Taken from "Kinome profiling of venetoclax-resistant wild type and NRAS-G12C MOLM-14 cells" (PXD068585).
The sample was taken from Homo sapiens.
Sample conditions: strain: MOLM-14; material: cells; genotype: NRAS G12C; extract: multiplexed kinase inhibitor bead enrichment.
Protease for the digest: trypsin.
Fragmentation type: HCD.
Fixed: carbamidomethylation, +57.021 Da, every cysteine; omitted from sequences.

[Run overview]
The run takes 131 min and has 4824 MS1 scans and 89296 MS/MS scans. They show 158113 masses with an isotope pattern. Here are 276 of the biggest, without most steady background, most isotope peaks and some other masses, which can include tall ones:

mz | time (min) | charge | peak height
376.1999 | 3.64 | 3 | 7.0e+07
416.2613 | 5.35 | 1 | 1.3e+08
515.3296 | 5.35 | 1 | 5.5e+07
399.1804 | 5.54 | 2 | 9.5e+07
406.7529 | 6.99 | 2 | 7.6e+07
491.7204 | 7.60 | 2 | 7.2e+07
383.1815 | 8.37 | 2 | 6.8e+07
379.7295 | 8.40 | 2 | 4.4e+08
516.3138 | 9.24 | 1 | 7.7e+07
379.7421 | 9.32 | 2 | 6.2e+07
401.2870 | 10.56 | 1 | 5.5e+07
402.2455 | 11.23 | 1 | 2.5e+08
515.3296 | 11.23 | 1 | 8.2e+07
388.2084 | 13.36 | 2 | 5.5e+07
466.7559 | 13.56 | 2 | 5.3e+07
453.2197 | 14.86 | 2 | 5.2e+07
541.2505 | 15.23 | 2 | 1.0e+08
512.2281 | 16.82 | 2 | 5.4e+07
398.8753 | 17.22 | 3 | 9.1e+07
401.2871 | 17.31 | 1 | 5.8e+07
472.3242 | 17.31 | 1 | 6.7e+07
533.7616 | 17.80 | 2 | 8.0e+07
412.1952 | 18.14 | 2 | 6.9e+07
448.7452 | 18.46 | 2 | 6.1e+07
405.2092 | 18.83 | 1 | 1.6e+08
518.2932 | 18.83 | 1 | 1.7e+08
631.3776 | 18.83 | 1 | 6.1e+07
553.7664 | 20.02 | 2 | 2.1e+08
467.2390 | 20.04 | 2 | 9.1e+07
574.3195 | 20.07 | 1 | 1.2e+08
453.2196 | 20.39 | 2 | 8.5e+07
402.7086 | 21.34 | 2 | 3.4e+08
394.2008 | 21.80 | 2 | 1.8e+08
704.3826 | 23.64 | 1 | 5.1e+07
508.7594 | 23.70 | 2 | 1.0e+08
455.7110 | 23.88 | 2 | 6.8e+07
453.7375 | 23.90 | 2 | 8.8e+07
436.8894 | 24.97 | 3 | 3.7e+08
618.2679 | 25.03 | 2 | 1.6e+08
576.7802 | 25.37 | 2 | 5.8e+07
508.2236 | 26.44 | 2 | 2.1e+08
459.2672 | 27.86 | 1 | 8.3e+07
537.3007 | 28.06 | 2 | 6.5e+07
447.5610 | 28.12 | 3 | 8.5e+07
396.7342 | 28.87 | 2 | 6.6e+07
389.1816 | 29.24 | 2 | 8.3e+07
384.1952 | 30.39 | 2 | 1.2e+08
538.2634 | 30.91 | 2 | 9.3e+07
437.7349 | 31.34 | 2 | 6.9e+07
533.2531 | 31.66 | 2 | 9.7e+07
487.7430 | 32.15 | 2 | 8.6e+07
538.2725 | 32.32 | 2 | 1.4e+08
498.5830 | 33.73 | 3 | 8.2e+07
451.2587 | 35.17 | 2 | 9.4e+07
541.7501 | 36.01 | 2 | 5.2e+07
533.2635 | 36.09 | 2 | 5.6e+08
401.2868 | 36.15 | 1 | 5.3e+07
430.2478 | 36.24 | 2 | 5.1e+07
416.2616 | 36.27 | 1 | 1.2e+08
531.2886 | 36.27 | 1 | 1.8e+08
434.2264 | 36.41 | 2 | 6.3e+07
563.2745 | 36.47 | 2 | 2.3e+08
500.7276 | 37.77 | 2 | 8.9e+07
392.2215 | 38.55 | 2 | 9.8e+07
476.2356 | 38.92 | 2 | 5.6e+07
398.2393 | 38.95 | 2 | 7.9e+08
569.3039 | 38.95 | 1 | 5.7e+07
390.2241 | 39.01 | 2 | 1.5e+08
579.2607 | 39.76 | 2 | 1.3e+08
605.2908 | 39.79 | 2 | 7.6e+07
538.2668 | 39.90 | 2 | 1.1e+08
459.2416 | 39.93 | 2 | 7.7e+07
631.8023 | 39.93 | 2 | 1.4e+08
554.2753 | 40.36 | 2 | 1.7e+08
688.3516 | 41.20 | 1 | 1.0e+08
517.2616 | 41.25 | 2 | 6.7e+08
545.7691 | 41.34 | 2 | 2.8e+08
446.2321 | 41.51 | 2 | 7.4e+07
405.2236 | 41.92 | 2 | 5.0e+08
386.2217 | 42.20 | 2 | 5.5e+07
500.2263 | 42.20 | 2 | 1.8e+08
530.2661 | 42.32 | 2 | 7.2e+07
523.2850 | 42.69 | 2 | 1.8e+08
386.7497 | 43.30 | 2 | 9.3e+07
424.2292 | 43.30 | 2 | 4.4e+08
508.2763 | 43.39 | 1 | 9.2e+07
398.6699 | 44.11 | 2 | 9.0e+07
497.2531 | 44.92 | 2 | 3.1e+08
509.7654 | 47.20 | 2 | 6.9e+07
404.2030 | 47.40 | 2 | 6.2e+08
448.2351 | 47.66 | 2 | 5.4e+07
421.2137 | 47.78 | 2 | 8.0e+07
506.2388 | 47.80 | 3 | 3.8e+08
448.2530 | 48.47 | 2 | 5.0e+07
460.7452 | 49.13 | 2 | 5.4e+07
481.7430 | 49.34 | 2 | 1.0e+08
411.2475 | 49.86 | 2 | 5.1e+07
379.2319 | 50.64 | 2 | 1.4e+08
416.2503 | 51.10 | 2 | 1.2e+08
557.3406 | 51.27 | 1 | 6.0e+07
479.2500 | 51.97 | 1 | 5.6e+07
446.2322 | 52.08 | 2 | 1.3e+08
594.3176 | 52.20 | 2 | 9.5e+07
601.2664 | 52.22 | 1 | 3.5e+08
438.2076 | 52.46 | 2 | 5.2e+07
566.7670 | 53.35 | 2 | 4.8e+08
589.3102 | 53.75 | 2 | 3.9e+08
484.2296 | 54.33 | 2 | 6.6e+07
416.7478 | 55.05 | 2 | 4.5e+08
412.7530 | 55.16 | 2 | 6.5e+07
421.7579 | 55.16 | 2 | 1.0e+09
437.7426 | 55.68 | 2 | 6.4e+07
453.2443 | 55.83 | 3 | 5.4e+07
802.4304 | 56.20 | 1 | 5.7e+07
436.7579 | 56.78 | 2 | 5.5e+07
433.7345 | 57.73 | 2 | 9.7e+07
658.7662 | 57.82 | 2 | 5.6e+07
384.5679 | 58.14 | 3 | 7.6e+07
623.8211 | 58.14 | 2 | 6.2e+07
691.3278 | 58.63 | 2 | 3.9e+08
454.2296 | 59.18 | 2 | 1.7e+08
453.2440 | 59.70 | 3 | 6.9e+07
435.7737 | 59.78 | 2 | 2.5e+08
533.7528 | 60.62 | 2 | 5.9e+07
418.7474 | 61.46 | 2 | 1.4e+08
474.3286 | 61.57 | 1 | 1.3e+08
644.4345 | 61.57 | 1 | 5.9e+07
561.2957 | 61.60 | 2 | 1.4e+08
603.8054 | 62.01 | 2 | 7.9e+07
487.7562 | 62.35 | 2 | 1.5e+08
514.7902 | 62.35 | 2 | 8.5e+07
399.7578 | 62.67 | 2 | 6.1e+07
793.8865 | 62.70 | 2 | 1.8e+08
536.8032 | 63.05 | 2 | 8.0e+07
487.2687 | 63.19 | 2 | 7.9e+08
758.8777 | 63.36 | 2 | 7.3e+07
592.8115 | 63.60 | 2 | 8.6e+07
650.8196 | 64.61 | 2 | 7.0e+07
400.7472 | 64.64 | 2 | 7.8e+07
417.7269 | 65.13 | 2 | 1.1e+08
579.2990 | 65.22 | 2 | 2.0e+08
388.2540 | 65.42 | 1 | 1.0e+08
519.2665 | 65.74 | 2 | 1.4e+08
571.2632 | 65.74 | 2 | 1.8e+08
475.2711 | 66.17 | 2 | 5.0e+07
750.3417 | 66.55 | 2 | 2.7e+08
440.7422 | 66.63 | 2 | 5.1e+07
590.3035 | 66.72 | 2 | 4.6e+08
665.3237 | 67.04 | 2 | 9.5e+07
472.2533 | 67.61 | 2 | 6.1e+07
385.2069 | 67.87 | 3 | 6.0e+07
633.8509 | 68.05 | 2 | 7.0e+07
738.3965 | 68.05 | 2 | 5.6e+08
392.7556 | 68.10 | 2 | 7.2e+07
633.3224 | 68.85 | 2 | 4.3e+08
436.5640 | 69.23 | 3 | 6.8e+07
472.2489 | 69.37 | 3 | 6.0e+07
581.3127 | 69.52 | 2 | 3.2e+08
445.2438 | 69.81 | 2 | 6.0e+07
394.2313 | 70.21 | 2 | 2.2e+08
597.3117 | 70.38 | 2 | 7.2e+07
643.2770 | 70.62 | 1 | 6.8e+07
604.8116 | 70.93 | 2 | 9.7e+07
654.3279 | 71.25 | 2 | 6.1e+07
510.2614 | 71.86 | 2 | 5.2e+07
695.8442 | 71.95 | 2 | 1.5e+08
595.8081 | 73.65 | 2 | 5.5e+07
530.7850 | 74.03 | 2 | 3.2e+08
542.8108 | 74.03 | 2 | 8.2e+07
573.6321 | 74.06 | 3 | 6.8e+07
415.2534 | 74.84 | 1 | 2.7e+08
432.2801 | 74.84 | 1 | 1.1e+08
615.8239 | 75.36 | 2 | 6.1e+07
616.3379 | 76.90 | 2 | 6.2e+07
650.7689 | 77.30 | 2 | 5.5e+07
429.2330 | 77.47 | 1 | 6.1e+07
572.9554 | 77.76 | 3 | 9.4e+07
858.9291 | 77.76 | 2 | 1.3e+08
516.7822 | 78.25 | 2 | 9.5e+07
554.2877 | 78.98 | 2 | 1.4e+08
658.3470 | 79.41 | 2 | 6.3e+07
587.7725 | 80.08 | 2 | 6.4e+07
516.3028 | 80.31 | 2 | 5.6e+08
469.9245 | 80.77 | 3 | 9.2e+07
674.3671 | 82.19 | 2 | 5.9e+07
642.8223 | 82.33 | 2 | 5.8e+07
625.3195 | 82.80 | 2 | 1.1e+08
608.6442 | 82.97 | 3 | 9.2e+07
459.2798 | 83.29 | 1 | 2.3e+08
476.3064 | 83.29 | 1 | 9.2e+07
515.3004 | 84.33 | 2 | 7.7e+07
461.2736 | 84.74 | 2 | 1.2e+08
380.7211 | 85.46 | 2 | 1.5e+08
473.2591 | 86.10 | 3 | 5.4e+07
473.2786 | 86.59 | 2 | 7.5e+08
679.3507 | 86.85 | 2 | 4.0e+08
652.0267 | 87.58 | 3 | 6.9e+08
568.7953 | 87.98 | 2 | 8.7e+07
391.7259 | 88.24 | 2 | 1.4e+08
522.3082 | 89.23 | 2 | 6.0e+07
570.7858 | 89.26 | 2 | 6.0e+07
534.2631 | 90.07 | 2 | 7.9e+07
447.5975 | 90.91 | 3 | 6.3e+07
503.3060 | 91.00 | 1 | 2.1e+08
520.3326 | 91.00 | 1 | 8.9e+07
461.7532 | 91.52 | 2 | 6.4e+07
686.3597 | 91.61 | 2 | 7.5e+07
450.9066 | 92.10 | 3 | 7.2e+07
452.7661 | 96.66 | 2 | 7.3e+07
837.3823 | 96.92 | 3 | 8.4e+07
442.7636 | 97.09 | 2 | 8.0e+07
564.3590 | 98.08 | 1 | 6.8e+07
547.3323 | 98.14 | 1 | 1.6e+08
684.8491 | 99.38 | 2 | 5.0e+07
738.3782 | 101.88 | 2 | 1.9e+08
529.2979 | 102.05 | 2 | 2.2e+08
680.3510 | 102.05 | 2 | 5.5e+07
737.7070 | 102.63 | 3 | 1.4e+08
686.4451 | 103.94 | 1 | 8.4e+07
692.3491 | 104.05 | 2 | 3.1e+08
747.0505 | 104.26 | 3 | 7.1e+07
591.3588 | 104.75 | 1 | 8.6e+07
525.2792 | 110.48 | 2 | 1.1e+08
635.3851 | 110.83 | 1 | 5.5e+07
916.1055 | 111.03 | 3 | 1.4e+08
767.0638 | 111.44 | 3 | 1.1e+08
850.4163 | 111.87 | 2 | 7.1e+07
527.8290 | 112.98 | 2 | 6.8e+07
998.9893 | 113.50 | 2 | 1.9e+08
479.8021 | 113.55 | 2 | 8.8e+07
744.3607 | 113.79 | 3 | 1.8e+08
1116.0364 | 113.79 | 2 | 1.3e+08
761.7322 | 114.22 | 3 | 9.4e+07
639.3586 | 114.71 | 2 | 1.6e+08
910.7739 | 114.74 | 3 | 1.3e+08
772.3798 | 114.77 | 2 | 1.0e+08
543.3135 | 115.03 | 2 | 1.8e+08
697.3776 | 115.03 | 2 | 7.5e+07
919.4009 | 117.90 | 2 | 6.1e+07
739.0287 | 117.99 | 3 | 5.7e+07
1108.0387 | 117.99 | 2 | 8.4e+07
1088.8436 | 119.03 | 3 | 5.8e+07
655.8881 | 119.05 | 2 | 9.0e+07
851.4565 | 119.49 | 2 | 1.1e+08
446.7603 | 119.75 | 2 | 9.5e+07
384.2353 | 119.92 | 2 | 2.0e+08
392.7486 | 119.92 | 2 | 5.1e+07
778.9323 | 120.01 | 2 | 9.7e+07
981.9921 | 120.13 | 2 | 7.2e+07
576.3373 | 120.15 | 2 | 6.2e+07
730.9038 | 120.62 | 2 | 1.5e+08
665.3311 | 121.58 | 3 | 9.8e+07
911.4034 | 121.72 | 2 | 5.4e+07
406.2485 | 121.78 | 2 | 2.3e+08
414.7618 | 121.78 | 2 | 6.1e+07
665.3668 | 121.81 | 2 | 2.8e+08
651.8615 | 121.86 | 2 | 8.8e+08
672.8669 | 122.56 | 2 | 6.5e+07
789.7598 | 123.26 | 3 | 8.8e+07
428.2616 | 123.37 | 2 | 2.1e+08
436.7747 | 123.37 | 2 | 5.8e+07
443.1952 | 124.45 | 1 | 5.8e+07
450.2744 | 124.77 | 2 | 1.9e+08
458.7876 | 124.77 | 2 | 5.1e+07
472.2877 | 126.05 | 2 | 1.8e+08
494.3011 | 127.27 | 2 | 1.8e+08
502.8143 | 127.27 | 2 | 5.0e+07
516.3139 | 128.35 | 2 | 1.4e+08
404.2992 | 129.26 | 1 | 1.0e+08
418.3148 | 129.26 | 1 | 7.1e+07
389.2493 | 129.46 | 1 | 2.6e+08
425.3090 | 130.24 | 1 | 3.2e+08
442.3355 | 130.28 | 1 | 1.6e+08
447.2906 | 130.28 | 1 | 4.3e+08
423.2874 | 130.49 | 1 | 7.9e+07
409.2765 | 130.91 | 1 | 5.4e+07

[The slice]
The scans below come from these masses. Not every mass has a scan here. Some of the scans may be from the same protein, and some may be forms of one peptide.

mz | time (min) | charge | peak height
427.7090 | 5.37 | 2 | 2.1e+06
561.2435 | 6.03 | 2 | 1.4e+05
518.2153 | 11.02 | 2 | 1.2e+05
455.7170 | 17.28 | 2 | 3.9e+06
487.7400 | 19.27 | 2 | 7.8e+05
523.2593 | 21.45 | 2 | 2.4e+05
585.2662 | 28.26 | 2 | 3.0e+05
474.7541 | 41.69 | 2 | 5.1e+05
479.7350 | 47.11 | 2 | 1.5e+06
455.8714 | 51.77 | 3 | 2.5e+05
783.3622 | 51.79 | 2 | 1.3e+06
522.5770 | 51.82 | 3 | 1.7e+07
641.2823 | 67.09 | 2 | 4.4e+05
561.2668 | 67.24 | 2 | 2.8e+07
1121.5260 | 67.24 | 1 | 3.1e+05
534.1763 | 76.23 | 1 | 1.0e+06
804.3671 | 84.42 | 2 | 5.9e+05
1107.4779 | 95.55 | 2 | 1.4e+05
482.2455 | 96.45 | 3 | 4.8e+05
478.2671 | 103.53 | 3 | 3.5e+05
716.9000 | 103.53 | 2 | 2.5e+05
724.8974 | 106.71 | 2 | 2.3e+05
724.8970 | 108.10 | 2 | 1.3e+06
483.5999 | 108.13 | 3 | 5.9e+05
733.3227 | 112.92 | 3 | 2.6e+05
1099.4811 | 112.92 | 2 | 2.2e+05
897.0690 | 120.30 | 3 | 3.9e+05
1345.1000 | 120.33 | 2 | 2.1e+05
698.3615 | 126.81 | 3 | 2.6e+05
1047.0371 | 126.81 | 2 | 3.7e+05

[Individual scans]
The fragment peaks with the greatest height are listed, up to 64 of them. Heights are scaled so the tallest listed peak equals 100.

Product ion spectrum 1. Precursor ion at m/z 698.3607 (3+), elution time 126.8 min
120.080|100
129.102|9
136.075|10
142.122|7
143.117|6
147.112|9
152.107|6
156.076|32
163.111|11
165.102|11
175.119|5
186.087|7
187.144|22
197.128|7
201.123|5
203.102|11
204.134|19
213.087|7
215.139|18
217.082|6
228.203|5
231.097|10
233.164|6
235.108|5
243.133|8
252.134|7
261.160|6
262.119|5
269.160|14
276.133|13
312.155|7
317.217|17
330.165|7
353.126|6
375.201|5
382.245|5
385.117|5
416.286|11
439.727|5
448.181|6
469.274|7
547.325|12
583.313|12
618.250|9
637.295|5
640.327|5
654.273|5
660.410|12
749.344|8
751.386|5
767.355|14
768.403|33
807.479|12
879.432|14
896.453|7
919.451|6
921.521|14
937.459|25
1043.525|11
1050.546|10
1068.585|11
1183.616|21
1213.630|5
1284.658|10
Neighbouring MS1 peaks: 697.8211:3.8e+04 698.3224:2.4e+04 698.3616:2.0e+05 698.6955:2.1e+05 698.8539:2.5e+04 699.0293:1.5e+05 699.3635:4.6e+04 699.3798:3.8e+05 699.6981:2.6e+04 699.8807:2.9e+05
Possible sequences: {"EPAPDSGLLGLFQGQNSLLH": "very strong"}
Protein: Isochorismatase domain-containing protein 2 (ISOC2, Q96AB3)
Matched peaks: immonium F 120.080; y7 768.403; y1 156.076; b10 937.459; b8 767.355; y2 269.160; y8-17 879.432; int(FQ) 276.133; y5 583.313; y9 1043.525; b11 1050.546; b8-18 749.344; y8 896.453; int(PD) 213.087; int(QG) 186.087; y4 469.274; b10-18 919.451; int(LF-28) 233.164; int(LF) 261.160; y3 382.245; y8-18(2+) 439.727; b7 654.273; y11 1213.630; int(SL) 201.123

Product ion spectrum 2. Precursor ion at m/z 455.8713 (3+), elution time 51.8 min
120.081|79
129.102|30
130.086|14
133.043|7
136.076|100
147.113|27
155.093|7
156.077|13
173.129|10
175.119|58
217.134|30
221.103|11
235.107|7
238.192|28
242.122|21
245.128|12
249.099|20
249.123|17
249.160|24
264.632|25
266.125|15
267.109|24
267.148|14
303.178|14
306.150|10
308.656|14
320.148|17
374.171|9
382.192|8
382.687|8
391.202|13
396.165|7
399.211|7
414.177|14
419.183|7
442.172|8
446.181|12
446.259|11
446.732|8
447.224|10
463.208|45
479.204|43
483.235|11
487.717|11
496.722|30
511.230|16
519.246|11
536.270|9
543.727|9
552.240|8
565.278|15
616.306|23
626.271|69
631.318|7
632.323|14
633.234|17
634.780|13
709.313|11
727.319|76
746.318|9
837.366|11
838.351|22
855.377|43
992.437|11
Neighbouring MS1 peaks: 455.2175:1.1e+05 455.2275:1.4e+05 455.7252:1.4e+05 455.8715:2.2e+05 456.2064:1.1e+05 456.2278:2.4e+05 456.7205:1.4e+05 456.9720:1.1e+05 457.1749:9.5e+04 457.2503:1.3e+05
Possible sequences: {"PFEHQTYCQR": "very strong"}
Protein: Mitogen-activated protein kinase 1 (MAPK1, P28482) (or a close relative)
Matched peaks: immonium Y 136.076; immonium F 120.081; y5 727.319; y4 626.271; y1 175.119; y3 463.208; y6 855.377; y7(2+) 496.722; a2 217.134; int(EH) 267.109; y6-17 838.351; int(EH-18) 249.099; b5(2+) 320.148; b4 511.230; int(HQ) 266.125; y2 303.178; int(FEH) 414.177; y9(2+) 634.780; y3-17 446.181; b2 245.128; y5-18 709.313; y7 992.437; y6-18 837.366; a4 483.235; y7-18(2+) 487.717; b3 374.171; y8-18(2+) 552.240; immonium C(cam) 133.043; int(FEH-18) 396.165; y6-18(2+) 419.183

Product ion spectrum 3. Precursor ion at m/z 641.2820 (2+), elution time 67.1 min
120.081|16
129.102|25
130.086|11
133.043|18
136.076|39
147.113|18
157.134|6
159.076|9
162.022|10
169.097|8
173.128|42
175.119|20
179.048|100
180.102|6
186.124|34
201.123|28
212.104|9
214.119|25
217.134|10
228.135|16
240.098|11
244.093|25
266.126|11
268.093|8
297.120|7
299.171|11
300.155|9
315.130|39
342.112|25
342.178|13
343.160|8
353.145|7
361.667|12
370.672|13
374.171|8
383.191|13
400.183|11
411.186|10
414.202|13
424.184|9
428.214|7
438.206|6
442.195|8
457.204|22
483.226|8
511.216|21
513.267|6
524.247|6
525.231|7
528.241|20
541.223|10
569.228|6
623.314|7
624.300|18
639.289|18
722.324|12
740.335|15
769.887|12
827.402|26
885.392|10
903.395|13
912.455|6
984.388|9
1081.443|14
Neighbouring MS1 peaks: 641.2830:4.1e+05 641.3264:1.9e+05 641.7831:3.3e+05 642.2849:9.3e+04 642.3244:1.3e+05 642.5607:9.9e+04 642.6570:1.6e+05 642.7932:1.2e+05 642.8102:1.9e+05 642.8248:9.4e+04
Possible sequences: {"ISPFEHQTYC": "weak"}
Protein: Mitogen-activated protein kinase 1 (MAPK1, P28482) (or a close relative), if the peptide is right
Matched peaks: y1 179.048; a2 173.128; immonium Y 136.076; b2 201.123; y2 342.112; int(PFEHQ) 639.289; immonium C(cam) 133.043; immonium F 120.081; int(PFEHQT) 740.335; y8 1081.443; y8(2+) 541.223; y7 984.388; int(PFE) 374.171

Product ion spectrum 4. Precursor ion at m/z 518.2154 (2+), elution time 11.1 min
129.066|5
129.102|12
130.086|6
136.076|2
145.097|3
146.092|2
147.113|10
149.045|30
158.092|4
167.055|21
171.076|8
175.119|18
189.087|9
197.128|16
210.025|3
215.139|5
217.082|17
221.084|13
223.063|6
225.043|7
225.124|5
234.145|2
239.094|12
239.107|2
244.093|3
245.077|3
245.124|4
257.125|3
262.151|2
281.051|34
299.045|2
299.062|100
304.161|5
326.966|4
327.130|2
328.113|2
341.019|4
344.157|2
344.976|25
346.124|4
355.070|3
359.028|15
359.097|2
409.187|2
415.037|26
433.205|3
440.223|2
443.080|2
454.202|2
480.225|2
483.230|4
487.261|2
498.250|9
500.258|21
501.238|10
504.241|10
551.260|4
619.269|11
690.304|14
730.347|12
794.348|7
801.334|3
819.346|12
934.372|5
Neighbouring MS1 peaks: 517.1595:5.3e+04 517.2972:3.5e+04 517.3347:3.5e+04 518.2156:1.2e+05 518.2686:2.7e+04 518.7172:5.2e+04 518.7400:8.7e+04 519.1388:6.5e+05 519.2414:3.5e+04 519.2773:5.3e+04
Possible sequences: {"TDEADAEER": "very strong"}
Protein: Histone deacetylase 3 (HDAC3, O15379)
Matched peaks: y1 175.119; b2 217.082; y6 690.304; y7 819.346; y5 619.269; y4 504.241; a2 189.087; y2 304.161; y8 934.372; y1-17 158.092; b3 346.124; y3 433.205; y7-18 801.334; b3-18 328.113

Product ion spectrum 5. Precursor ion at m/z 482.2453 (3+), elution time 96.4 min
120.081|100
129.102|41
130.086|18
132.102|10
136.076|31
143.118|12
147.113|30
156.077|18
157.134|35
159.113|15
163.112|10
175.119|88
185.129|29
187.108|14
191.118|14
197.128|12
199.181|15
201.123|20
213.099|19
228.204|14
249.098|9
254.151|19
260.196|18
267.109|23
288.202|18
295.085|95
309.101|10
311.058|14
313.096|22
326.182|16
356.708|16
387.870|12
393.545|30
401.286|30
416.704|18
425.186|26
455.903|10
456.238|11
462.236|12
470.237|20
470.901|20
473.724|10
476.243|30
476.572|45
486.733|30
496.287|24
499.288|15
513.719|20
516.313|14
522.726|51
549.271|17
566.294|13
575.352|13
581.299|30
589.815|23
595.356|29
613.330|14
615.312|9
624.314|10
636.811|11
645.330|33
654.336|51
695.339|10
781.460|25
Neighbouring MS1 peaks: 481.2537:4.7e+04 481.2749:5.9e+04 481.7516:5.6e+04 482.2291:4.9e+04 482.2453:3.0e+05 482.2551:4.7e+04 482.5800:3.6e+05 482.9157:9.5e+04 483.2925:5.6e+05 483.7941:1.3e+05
Possible sequences: {"HENIIGINDIIR plus a calcium ion in place of two protons (+37.947 Da), site not determined": "strong"}
Protein: Mitogen-activated protein kinase 1 (MAPK1, P28482)
Matched peaks: y1 175.119; b9(2+) 522.726; y11(2+) 654.336; precursor-17(3+) 476.572; y11-18(2+) 645.330; y3 401.286; y10(3+) 393.545; y10-17(2+) 581.299; b2 267.109; y10(2+) 589.815; b9-18(2+) 513.719; y2 288.202; b2-18 249.098

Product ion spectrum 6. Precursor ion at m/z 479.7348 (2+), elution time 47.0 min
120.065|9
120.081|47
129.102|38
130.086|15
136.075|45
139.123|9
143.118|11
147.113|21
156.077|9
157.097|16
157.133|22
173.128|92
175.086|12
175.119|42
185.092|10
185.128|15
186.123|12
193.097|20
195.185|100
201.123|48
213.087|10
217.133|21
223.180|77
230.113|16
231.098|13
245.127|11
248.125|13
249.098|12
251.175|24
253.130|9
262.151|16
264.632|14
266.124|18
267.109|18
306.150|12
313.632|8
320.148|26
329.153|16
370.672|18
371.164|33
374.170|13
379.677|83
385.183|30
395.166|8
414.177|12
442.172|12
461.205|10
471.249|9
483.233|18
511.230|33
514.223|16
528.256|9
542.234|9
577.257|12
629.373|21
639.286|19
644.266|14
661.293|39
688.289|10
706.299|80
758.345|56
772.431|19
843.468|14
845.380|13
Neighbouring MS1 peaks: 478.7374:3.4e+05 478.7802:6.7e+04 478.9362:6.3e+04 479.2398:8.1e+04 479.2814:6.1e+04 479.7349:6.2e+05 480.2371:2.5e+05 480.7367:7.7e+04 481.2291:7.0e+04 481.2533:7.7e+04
Possible sequences: {"ISPFEHQT": "very strong"}
Protein: Mitogen-activated protein kinase 1 (MAPK1, P28482) (or a close relative)
Matched peaks: a2 173.128; y6(2+) 379.677; y6 758.345; b2 201.123; immonium F 120.081; y5 661.293; int(PFEH) 511.230; y6-17(2+) 371.164; y3 385.183; int(PFEHQ) 639.286; y6-18(2+) 370.672; y4 514.223; y2-18 230.113; y5-17 644.266; y7 845.380; y2 248.125; int(PFE) 374.170; y2-17 231.098; int(FEH) 414.177; int(SPFE) 461.205; y1 120.065; int(FEHQ) 542.234; int(EHQ) 395.166

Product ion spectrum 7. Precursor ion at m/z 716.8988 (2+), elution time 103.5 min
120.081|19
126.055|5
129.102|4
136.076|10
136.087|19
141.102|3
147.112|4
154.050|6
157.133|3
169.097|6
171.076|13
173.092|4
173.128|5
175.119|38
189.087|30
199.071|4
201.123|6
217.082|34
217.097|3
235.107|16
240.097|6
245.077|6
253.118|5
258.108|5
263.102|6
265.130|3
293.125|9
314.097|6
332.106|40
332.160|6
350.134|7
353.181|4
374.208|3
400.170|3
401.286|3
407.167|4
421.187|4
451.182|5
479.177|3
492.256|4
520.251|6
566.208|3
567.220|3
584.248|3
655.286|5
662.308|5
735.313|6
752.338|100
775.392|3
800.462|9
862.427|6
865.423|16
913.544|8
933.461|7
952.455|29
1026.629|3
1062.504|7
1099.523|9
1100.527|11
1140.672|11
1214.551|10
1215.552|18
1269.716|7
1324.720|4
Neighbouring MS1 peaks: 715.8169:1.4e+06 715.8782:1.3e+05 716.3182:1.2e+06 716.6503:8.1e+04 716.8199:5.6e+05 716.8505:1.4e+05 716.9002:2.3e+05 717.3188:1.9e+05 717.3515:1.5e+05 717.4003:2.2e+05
Possible sequences: {"(+26)-HENIIGINDIIR": "strong"}
Protein: Mitogen-activated protein kinase 1 (MAPK1, P28482)
Matched peaks: y1 175.119; a1 136.087; y10 1140.672; y7 800.462; b2 293.125; y8 913.544; y11 1269.716; b4 520.251; b3 407.167; a4 492.256; y9 1026.629; y3 401.286; a2 265.130

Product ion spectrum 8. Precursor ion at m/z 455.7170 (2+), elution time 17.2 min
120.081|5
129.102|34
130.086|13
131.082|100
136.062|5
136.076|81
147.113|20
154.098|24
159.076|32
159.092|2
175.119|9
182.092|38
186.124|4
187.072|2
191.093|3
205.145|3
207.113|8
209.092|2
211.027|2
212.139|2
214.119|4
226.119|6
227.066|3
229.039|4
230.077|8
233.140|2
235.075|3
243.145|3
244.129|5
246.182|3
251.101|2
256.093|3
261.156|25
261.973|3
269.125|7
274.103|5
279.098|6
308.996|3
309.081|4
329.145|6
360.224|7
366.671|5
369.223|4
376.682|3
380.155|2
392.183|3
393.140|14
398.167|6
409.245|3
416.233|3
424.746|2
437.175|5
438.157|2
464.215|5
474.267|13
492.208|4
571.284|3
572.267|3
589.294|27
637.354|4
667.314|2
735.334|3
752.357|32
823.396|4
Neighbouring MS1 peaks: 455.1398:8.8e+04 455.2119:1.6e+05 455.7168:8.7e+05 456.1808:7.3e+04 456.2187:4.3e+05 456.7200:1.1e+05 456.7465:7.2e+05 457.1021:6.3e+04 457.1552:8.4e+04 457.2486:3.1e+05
Possible sequences: {"SAYDNVNK": "very strong"}
Protein: Mitogen-activated protein kinase 1 (MAPK1, P28482)
Matched peaks: a2 131.082; immonium Y 136.076; y1-18 129.102; y6 752.357; b2 159.076; y5 589.294; y2 261.156; y1 147.113; int(YDN) 393.140; y1-17 130.086; y4 474.267; int(DN) 230.077; y3 360.224; int(YD) 279.098; int(DNV) 329.145; y2-17 244.129; y7 823.396; int(NV) 214.119; int(NV-28) 186.124; int(YDNV) 492.208; y6(2+) 376.682; y5-17 572.267; y6-17 735.334; y5-18 571.284; y2-18 243.145; int(YD-28) 251.101

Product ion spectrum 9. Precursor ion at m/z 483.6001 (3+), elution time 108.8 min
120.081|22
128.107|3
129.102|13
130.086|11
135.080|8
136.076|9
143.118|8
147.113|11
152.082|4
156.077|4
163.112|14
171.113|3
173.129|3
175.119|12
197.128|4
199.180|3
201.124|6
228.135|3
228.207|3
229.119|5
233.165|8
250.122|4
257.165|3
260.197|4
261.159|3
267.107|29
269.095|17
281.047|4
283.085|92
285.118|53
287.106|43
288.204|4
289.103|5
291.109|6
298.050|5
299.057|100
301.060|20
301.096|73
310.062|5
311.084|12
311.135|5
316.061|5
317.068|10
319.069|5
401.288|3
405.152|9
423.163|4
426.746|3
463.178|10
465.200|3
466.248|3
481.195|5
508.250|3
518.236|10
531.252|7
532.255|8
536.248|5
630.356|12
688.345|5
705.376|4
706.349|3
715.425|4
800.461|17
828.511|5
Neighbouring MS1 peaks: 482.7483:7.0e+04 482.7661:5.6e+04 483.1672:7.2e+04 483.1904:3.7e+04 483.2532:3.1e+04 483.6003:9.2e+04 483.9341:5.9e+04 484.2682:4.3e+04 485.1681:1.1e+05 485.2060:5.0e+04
Possible sequences: {"(ac)-HENIIGINDIIR": "very weak"}
Protein: Mitogen-activated protein kinase 1 (MAPK1, P28482), if the peptide is right
Matched peaks: y7 800.461; y1 175.119; y5 630.356; b4-18 518.236; b3-18 405.152; b2-18 291.109; b4 536.248; b6-18 688.345; a1 152.082; y2 288.204; b3 423.163; y3 401.288; b6 706.349; a4 508.250

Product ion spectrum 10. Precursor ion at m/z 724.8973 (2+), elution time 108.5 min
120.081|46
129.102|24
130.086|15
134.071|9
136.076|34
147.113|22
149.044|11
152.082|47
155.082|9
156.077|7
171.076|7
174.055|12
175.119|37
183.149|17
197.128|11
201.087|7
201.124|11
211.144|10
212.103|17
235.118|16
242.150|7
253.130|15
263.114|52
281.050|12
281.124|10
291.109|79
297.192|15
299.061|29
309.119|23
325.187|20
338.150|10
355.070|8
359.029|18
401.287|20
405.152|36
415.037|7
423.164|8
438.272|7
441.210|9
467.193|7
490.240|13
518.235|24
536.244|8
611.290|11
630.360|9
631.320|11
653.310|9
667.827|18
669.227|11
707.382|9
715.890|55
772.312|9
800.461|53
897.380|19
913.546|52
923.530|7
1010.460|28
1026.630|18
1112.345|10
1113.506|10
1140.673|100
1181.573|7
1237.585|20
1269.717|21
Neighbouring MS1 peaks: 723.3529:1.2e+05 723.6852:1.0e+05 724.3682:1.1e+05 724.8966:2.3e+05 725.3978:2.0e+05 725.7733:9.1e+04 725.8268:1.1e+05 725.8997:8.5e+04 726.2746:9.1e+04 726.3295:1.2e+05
Relative to scan 7, this peptide measures about 16.00 Da heavier. The peaks in common include that scan's y1, y3, y7, y8, y9, y10 and y11. Moved by the same mass: scan 7's b2 to 309.119, b3 to 423.164, b4 to 536.244.
Possible sequences: {"(ac)-HENIIGINDIIR": "strong"}
Protein: Mitogen-activated protein kinase 1 (MAPK1, P28482)
Matched peaks: y10 1140.673; b2-18 291.109; precursor-18(2+) 715.890; y7 800.461; y8 913.546; a1 152.082; y1 175.119; b3-18 405.152; b4-18 518.235; b2 309.119; y11 1269.717; y3 401.287; y9 1026.630; b5-18 631.320; a2 281.124; y5 630.360; b4 536.244; b3 423.164

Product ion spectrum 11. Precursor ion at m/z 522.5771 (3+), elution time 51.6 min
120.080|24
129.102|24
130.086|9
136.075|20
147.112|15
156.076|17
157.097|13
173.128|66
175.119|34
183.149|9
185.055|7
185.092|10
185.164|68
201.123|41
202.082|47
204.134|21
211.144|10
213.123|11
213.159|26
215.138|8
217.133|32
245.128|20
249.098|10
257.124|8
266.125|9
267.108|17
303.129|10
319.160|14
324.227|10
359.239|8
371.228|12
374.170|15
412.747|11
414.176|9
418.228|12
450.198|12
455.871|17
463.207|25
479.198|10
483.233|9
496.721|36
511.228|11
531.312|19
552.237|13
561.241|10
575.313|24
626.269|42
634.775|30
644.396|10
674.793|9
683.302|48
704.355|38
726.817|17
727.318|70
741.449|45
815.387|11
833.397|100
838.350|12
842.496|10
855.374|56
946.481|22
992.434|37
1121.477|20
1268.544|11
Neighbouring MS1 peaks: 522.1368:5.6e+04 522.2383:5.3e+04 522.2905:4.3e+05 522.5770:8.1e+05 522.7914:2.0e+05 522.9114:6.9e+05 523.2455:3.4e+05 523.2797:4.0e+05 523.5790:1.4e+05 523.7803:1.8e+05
Against scan 2, this peptide measures about 200.12 Da heavier. Recurring here: scan 2's y1, y3, y4, y5, y6, y7, y7(2+) and y9(2+).
Possible sequences: {"ISPFEHQTYCQR": "very strong"}
Protein: Mitogen-activated protein kinase 1 (MAPK1, P28482) (or a close relative)
Matched peaks: y5 727.318; a2 173.128; y6 855.374; y10(2+) 683.302; y4 626.269; b2 201.123; y7 992.434; y7(2+) 496.721; y1 175.119; int(PF-28) 217.133; y9(2+) 634.775; y3 463.207; immonium F 120.080; int(PF) 245.128; y8 1121.477; immonium Y 136.075; y11(2+) 726.817; int(EH) 267.108; y10(3+) 455.871; int(PFE) 374.170; int(SP-28) 157.097; y8-18(2+) 552.237; y6-17 838.350; int(PFEH) 511.228; y9 1268.544; y8(2+) 561.241; int(EH-18) 249.098; int(SP) 185.092; int(FEH) 414.176; int(HQ) 266.125; y10-17(2+) 674.793
Likely interfering peptide: SNTPILVDGK, charge 2, m/z 522.29; its peaks: y1 147.112; b2 202.082; y2 204.134; b3 303.129; y3 319.160; y4 418.228; y5 531.312; y6 644.396; y7 741.449; y8 842.496

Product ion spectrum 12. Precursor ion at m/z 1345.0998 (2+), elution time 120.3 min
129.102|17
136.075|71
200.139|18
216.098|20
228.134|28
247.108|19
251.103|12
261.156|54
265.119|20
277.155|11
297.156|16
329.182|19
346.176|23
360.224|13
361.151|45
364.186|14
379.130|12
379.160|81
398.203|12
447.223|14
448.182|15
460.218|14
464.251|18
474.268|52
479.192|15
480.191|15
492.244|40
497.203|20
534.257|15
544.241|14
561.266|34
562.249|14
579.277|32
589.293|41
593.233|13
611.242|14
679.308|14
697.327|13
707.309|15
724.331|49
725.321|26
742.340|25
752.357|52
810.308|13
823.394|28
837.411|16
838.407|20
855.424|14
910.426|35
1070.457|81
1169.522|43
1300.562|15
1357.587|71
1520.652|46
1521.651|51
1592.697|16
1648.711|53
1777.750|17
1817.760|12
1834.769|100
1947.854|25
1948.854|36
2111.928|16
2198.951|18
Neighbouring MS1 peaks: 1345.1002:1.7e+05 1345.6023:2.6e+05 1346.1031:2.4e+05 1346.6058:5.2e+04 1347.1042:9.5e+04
Compared with scan 8, the neutral mass is about 1778.77 Da heavier. The peaks in common include that scan's y2, y3, y4, y5, y6 and y7.
Possible sequences: {"YTNLSYIGEGAYGMVCSAYDNVNK": "very strong"}
Protein: Mitogen-activated protein kinase 1 (MAPK1, P28482)
Matched peaks: y17 1834.769; b3 379.160; y9 1070.457; immonium Y 136.075; y12 1357.587; y2 261.156; y15 1648.711; y4 474.268; y6 752.357; b6-18 724.331; b3-18 361.151; y10 1169.522; y5 589.293; b4 492.244; y18 iso1 1948.854; y8 910.426; b5-18 561.266; b5 579.277; int(NL) 228.134; y7 823.394; b6 742.340; y18 1947.854; int(LSY-18) 346.176; b2 265.119; int(TN) 216.098; int(TNL) 329.182; b2-18 247.108; int(NL-28) 200.139; a4 464.251; y1-18 129.102; y16 1777.750; b7-18 837.411; y11 1300.562; int(LSY) 364.186; b7 855.424; b5-17 562.249; y3 360.224; y17-17 1817.760; int(SY) 251.103; int(YI) 277.155

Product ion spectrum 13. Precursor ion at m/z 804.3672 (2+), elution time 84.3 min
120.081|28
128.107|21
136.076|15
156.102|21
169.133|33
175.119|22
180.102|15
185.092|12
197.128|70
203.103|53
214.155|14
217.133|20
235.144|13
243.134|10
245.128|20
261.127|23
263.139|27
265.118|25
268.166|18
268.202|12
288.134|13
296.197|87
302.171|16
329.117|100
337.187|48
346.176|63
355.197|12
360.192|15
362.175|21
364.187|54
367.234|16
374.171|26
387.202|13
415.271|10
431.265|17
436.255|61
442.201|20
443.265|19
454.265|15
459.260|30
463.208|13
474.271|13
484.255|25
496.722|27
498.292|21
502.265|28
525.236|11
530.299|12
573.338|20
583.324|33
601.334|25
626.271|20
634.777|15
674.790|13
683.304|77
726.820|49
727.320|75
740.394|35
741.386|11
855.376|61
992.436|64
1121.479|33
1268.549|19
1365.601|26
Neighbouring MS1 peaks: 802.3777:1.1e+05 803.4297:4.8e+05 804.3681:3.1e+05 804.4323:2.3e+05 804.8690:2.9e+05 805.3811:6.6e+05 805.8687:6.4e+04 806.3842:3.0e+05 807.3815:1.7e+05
Relative to scan 11, the neutral mass is about 42.01 Da heavier. Recurring here: that scan's y6, y7, y7(2+), y8, y9, y9(2+), y10(2+) and y11(2+). Shifted by that mass: that scan's b2 to 243.134.
Possible sequences: {"(ac)-ISPFEHQTYCQR": "strong"}
Protein: Mitogen-activated protein kinase 1 (MAPK1, P28482) (or a close relative)
Matched peaks: y10(2+) 683.304; y5 727.320; y7 992.436; y6 855.376; y11(2+) 726.820; y8 1121.479; immonium F 120.081; y7(2+) 496.722; y10 1365.601; int(PFE) 374.171; y1 175.119; b1 156.102; a1 128.107; y4 626.271; y9 1268.549; immonium Y 136.076; y9(2+) 634.777; y10-17(2+) 674.790; y3 463.208; b2 243.134

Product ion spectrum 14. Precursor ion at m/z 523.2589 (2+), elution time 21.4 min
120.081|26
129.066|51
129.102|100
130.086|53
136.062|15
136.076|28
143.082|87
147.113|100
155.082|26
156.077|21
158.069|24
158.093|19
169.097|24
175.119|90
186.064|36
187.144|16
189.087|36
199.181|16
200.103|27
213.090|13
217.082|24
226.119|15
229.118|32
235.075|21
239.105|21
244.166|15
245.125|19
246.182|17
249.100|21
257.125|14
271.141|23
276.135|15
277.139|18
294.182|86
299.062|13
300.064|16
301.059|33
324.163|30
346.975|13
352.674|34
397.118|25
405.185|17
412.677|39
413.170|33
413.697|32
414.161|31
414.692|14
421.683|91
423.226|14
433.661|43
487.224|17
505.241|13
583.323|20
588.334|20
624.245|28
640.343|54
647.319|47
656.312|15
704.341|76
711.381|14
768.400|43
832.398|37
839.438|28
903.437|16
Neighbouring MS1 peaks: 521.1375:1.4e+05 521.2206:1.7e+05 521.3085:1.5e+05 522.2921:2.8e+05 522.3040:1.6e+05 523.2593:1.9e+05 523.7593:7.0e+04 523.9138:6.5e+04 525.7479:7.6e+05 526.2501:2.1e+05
Possible sequences: {"AAAGAGPEM(ox)VR": "very strong"}
Protein: Mitogen-activated protein kinase 1 (MAPK1, P28482)
Matched peaks: y1 175.119; b2 143.082; y6 704.341; y6-64 640.343; y5 647.319; y8-64 768.400; y8 832.398; y6(2+) 352.674; y5(2+) 324.163; y9-64 839.438; int(AAG) 200.103; b4 271.141; y5-64 583.323; y1-17 158.093; y9 903.437; int(AGP) 226.119; y7-64 711.381; int(AGAG) 257.125

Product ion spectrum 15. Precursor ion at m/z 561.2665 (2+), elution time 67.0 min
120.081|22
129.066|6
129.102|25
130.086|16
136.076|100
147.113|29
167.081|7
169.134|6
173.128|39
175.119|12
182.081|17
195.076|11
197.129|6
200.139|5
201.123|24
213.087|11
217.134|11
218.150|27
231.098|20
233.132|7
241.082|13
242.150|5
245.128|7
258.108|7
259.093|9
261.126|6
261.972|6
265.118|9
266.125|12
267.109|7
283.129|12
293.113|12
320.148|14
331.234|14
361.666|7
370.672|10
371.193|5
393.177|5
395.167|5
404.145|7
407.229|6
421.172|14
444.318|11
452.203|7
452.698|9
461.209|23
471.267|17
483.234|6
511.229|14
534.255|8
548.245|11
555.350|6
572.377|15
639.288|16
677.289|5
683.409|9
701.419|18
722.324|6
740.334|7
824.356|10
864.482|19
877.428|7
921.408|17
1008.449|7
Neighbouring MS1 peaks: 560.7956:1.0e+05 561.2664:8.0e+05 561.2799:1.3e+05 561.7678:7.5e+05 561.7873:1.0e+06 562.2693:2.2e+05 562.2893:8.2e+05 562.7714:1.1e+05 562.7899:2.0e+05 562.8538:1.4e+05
Against scan 6, this peptide measures about 163.06 Da heavier. Shared peaks include scan 6's b2. Moved by the same mass: scan 6's y1 to 283.129 (y2 here), y3 to 548.245 (y4 here), y4 to 677.289 (y5 here), y5 to 824.356 (y6 here), y6 to 921.408 (y7 here).
Possible sequences: {"ISPFEHQTY": "very strong"}
Protein: Mitogen-activated protein kinase 1 (MAPK1, P28482) (or a close relative)
Matched peaks: immonium Y 136.076; a2 173.128; b2 201.123; y7(2+) 461.209; immonium F 120.081; y1 182.081; y7 921.408; int(PFEHQ) 639.288; int(PFEH) 511.229; y2 283.129; y4 548.245; y6 824.356; y7-17(2+) 452.698; y2-18 265.118; y8 1008.449; y7-18(2+) 452.203; int(PFEHQT) 740.334; y3-18 393.177; y5 677.289; int(EHQ) 395.167

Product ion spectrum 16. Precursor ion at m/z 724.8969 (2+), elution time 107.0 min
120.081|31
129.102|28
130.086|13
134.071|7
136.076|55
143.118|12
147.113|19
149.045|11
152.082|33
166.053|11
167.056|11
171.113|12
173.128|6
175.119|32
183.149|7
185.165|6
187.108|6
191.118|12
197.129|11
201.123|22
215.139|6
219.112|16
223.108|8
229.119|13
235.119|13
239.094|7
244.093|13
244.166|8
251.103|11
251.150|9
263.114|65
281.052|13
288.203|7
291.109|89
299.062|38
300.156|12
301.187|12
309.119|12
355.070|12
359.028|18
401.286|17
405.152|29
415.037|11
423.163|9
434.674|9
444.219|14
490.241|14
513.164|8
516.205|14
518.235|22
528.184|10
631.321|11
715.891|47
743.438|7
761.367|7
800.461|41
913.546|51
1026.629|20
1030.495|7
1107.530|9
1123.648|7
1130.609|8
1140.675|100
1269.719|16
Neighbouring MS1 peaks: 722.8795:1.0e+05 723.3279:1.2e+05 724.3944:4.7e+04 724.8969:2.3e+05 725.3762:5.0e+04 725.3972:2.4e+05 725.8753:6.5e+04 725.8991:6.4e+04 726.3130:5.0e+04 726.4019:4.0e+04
The same precursor as scan 10, but 2 min earlier. The peaks in common include scan 10's b3, y1, y3, y7, y8, y9, y10 and y11.
Possible sequences: {"(ac)-HENIIGINDIIR": "strong"}
Protein: Mitogen-activated protein kinase 1 (MAPK1, P28482)
Matched peaks: y10 1140.675; b2-18 291.109; y8 913.546; precursor-18(2+) 715.891; y7 800.461; a1 152.082; y1 175.119; b3-18 405.152; b4-18 518.235; int(DI-28) 201.123; y9 1026.629; y3 401.286; y11 1269.719; int(DI) 229.119; int(EN) 244.093; int(IG) 171.113; b2 309.119; int(IG-28) 143.118; b5-18 631.321; b3 423.163; y10-17 1123.648; y2 288.203; b9-18 1030.495; y6 743.438

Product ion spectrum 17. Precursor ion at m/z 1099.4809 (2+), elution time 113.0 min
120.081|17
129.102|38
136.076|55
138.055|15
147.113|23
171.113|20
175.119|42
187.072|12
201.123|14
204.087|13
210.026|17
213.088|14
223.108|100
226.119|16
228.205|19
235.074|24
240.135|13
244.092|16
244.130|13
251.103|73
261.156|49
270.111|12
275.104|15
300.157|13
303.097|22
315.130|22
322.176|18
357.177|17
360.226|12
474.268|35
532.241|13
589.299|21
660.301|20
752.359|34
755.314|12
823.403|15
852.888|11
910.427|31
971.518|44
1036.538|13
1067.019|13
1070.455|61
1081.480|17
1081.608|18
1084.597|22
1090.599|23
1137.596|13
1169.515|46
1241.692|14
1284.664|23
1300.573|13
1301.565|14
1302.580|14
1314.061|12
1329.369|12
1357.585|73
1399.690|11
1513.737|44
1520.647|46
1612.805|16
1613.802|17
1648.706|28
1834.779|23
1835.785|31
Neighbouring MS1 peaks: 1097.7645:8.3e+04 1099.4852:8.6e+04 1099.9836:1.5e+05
Relative to scan 12, the neutral mass is about 491.24 Da lighter. Recurring here: that scan's y7, y8, y9, y10, y11, y12, y15 and y17. Shifted by that mass: scan 12's b6 to 251.103 (b2 here).
Possible sequences: {"SYIGEGAYGMVCSAYDNVNK": "very strong"}
Protein: Mitogen-activated protein kinase 1 (MAPK1, P28482)
Matched peaks: a2 223.108; b2 251.103; y12 1357.585; y9 1070.455; immonium Y 136.076; y2 261.156; y13 1520.647; y10 1169.515; y1-18 129.102; y4 474.268; y6 752.359; y8 910.427; y17 iso1 1835.785; y15 1648.706; y1 147.113; y17 1834.779; int(GEGA) 315.130; y5 589.299; int(IG) 171.113; b7-18 660.301; int(IGEG) 357.177; int(GEG) 244.092; y7 823.403; y11 iso1 1301.565; y11 1300.573; b5-18 532.241; y2-17 244.130; int(IGE) 300.157; int(GE) 187.072; y3 360.226

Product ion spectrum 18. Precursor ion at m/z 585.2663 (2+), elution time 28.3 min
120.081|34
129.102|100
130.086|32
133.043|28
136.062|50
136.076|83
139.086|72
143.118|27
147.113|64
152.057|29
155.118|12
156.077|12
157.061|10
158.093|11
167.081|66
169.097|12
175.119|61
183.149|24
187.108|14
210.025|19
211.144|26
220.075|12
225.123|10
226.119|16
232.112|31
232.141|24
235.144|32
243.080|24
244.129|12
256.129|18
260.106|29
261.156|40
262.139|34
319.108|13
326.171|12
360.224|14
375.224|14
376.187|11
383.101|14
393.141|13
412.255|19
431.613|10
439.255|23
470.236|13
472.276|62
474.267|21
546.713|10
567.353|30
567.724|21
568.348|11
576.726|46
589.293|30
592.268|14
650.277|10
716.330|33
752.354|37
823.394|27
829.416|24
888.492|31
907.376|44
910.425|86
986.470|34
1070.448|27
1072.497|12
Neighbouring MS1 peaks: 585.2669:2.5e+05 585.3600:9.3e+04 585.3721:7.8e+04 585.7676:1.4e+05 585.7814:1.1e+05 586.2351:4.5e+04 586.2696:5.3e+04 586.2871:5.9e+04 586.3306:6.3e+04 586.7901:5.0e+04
Against scan 8, this peptide measures about 259.10 Da heavier. The peaks in common include scan 8's y1, y2, y3, y4, y5, y6 and y7.
Possible sequences: {"VCSAYDNVNK": "very strong"}
Protein: Mitogen-activated protein kinase 1 (MAPK1, P28482)
Matched peaks: y1-18 129.102; y8 910.425; immonium Y 136.076; y1 147.113; y2 261.156; y6 752.354; y1-17 130.086; a2 232.112; y5 589.293; b2 260.106; immonium C(cam) 133.043; y7 823.394; y9 1070.448; y4 474.267; y3 360.224; int(YDN) 393.141; int(CSA) 319.108; y2-17 244.129

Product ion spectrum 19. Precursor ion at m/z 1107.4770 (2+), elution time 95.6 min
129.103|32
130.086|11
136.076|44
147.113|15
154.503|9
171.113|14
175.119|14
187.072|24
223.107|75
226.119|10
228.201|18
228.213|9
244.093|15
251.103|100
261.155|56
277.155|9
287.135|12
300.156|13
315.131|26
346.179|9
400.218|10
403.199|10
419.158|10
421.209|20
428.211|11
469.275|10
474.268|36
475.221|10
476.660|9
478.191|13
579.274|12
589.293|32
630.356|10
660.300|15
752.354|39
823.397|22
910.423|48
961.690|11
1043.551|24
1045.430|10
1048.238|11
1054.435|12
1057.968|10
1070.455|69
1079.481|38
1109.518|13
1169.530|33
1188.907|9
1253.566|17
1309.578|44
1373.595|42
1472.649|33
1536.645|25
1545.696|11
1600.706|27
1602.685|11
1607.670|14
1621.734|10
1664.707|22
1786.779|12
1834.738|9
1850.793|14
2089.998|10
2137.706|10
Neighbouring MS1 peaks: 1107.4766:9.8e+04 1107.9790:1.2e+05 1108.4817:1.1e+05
Compared with scan 17, this peptide measures about 15.99 Da heavier. Recurring here: that scan's y2, y4, y5, y6, y7, y8, y9 and y10. Moved by the same mass: that scan's y12 to 1373.595, y13 to 1536.645, y15 to 1664.707.
Possible sequences: {"SYIGEGAYGM(ox)VCSAYDNVNK": "very strong"}
Protein: Mitogen-activated protein kinase 1 (MAPK1, P28482)
Matched peaks: b2 251.103; a2 223.107; y9 1070.455; y2 261.155; y8 910.423; immonium Y 136.076; y12-64 1309.578; y12 1373.595; y6 752.354; y4 474.268; y13-64 1472.649; y10 1169.530; y1-18 129.103; y5 589.293; y15-64 1600.706; int(GEGA) 315.131; y13 1536.645; int(GE) 187.072; y15 1664.707; y7 823.397; b4 421.209; int(GEG) 244.093; y1 147.113; b7-18 660.300; y14 1607.670; int(IG) 171.113; int(IGE) 300.156; y17-64 1786.779; y1-17 130.086; b10 1045.430; b4-18 403.199; b3-18 346.179; int(YI) 277.155

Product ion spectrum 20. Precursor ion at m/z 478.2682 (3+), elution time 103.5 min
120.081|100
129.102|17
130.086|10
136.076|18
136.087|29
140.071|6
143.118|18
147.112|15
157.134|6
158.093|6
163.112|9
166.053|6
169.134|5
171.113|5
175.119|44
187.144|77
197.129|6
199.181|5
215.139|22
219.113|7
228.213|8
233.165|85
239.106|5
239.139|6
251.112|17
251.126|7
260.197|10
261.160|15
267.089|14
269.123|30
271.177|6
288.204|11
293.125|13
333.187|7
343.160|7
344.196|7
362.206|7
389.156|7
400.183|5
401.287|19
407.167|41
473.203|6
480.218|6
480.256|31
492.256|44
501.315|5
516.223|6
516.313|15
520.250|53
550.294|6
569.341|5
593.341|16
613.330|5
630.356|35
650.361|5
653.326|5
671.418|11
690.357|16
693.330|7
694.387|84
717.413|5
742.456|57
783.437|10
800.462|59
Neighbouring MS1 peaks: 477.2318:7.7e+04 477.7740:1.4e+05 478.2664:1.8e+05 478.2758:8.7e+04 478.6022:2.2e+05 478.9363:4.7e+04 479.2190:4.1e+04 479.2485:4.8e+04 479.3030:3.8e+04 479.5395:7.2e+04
The same neutral mass as scan 7, at another charge and at about the same time. Shared peaks include that scan's b2, b3, b4, y1, y3 and y7.
Possible sequences: {"(+26)-HENIIGINDIIR": "strong"}
Protein: Mitogen-activated protein kinase 1 (MAPK1, P28482)
Matched peaks: y7 800.462; b4 520.250; y1 175.119; a4 492.256; b3 407.167; y5 630.356; a1 136.087; y3 401.287; b6 690.357; y4 516.313; b2 293.125; y2 288.204; y7-17 783.437; b3-18 389.156; int(IND) 343.160; y2-17 271.177; y1-17 158.093; y5-17 613.330; int(GIND) 400.183

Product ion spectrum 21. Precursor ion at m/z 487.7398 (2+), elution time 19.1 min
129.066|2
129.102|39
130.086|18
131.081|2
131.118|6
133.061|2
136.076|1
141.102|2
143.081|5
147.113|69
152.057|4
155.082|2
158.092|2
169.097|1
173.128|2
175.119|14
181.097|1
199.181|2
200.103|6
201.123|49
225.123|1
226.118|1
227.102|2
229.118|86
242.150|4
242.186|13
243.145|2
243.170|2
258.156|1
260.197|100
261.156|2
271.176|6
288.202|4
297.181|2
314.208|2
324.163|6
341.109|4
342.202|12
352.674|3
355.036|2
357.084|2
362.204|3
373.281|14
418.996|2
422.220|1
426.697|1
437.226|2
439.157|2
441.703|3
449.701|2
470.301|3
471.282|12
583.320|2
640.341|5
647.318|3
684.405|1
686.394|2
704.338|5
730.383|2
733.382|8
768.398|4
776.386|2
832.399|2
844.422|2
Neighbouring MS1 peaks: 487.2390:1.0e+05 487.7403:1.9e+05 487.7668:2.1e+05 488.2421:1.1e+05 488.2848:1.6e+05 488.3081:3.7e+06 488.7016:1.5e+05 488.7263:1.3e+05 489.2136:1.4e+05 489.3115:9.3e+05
Against scan 14, the neutral mass is about 71.04 Da lighter. Shared peaks include that scan's b2, y1, y5, y5(2+), y6, y6(2+) and y8. Shifted by that mass: scan 14's b4 to 200.103 (b3 here).
Possible sequences: {"AAGAGPEM(ox)VR": "weak"}
Protein: Mitogen-activated protein kinase 1 (MAPK1, P28482), if the peptide is right
Matched peaks: y1 175.119; b3 200.103; y5(2+) 324.163; y6-64 640.341; y6 704.338; b2 143.081; y8-64 768.398; y6(2+) 352.674; y5 647.318; y1-17 158.092; y8 832.399; y5-64 583.320

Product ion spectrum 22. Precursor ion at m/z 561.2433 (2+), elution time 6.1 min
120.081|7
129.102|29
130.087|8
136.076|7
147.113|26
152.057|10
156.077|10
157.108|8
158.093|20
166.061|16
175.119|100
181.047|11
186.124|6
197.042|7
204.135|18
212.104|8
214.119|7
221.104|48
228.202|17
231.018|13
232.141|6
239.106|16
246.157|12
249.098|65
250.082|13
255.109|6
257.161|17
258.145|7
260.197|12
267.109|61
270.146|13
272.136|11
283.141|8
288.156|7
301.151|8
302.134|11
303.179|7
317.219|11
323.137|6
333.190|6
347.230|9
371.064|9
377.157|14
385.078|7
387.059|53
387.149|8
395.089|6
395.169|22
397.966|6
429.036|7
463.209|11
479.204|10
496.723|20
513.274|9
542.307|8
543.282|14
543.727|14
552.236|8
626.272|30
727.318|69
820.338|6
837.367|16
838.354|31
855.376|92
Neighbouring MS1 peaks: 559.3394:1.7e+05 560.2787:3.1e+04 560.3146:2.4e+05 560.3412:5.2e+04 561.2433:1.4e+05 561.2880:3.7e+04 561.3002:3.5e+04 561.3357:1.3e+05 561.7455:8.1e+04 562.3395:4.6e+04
Compared with scan 2, this peptide measures about 244.12 Da lighter. The peaks in common include that scan's y1, y2, y3, y4, y5, y6 and y7(2+). Moved by the same mass: scan 2's b4 to 267.109 (b2 here).
Possible sequences: {"EHQTYCQR": "very strong"}
Protein: Mitogen-activated protein kinase 1 (MAPK1, P28482) (or a close relative)
Matched peaks: y1 175.119; y6 855.376; y5 727.318; b2-18 249.098; b2 267.109; y6-17 838.354; y4 626.272; b3 395.169; y1-17 158.093; y7(2+) 496.723; y6-18 837.367; b3-18 377.157; y3 463.209; precursor-18(2+) 552.236; y1-18 157.108; immonium Y 136.076; y2 303.179

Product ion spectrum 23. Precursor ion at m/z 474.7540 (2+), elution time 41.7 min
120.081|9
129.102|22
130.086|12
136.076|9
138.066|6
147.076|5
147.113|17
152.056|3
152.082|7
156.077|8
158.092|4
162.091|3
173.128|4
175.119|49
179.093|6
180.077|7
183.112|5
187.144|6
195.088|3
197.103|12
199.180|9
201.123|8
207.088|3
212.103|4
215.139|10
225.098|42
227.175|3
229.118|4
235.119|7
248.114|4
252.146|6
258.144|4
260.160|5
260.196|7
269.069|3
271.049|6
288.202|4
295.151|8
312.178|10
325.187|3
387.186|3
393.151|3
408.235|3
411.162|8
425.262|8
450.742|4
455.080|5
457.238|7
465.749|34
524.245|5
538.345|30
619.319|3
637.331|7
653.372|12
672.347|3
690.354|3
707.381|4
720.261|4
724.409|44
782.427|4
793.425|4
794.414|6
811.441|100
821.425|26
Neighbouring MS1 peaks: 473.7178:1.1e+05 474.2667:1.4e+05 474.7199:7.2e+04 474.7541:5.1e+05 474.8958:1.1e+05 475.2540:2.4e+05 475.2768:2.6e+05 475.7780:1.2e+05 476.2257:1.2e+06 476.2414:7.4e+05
Possible sequences: {"HSLEGHLR": "strong"}
Protein: Cationic amino acid transporter 2 (SLC7A2, P52569)
Matched peaks: y7 811.441; y1 175.119; y6 724.409; b2 225.098; precursor-18(2+) 465.749; a2 197.103; y3 425.262; int(SL) 201.123; y7-17 794.414; int(SL-18) 183.112; b5 524.245; y7-18 793.425; y1-17 158.092; y2 288.202; y6-17 707.381; int(SL-28) 173.128; int(GH) 195.088; b2-18 207.088; int(SLEG) 387.186; y3-17 408.235

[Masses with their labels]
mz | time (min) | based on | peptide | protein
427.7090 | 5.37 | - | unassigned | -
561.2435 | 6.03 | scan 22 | EHQTYCQR | MAPK1 (or a close relative)
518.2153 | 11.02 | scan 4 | TDEADAEER | HDAC3
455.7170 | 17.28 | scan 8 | SAYDNVNK | MAPK1
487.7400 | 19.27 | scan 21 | AAGAGPEM(ox)VR (uncertain) | MAPK1, if the peptide is right
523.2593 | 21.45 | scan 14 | AAAGAGPEM(ox)VR | MAPK1
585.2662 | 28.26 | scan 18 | VCSAYDNVNK | MAPK1
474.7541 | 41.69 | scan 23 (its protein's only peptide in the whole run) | HSLEGHLR | SLC7A2 (rests on one peptide)
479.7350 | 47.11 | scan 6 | ISPFEHQT | MAPK1 (or a close relative)
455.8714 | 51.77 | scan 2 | PFEHQTYCQR | MAPK1 (or a close relative)
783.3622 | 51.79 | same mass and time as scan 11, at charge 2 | ISPFEHQTYCQR | MAPK1 (or a close relative)
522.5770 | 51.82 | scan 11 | ISPFEHQTYCQR | MAPK1 (or a close relative)
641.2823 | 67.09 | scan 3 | ISPFEHQTYC (uncertain) | MAPK1 (or a close relative), if the peptide is right
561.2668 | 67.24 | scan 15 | ISPFEHQTY | MAPK1 (or a close relative)
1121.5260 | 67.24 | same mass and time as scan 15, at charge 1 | ISPFEHQTY | MAPK1 (or a close relative)
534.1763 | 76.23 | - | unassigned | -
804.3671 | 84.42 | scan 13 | (ac)-ISPFEHQTYCQR | MAPK1 (or a close relative)
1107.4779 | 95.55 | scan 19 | SYIGEGAYGM(ox)VCSAYDNVNK | MAPK1
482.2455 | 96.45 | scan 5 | HENIIGINDIIR and a calcium ion in place of two protons (+37.947 Da), position not fixed by the fragments | MAPK1
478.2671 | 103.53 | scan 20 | (+26)-HENIIGINDIIR | MAPK1
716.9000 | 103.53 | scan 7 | (+26)-HENIIGINDIIR | MAPK1
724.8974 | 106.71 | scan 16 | (ac)-HENIIGINDIIR | MAPK1
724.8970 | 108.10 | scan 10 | (ac)-HENIIGINDIIR | MAPK1
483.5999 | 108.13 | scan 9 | (ac)-HENIIGINDIIR (only a guess) | MAPK1, if the peptide is right
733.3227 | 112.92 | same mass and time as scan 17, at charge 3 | SYIGEGAYGMVCSAYDNVNK | MAPK1
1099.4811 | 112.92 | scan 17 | SYIGEGAYGMVCSAYDNVNK | MAPK1
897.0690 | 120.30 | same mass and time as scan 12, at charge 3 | YTNLSYIGEGAYGMVCSAYDNVNK | MAPK1
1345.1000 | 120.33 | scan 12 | YTNLSYIGEGAYGMVCSAYDNVNK | MAPK1
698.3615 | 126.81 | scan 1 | EPAPDSGLLGLFQGQNSLLH | ISOC2
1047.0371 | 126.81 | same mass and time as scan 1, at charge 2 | EPAPDSGLLGLFQGQNSLLH | ISOC2

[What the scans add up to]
- Scans 2, 5, 6, 7, 8, 10, 11, 12, 13, 14, 15, 16, 17, 18, 19, 20 and 22: 11 peptides of Mitogen-activated protein kinase 1 (MAPK1, P28482). These scans cover residues 5-15, 25-48, 56-67 and 80-91 of its 360 residues. 5 of the peptides could also come from a close relative. Scans 3, 9 and 21 may belong here too.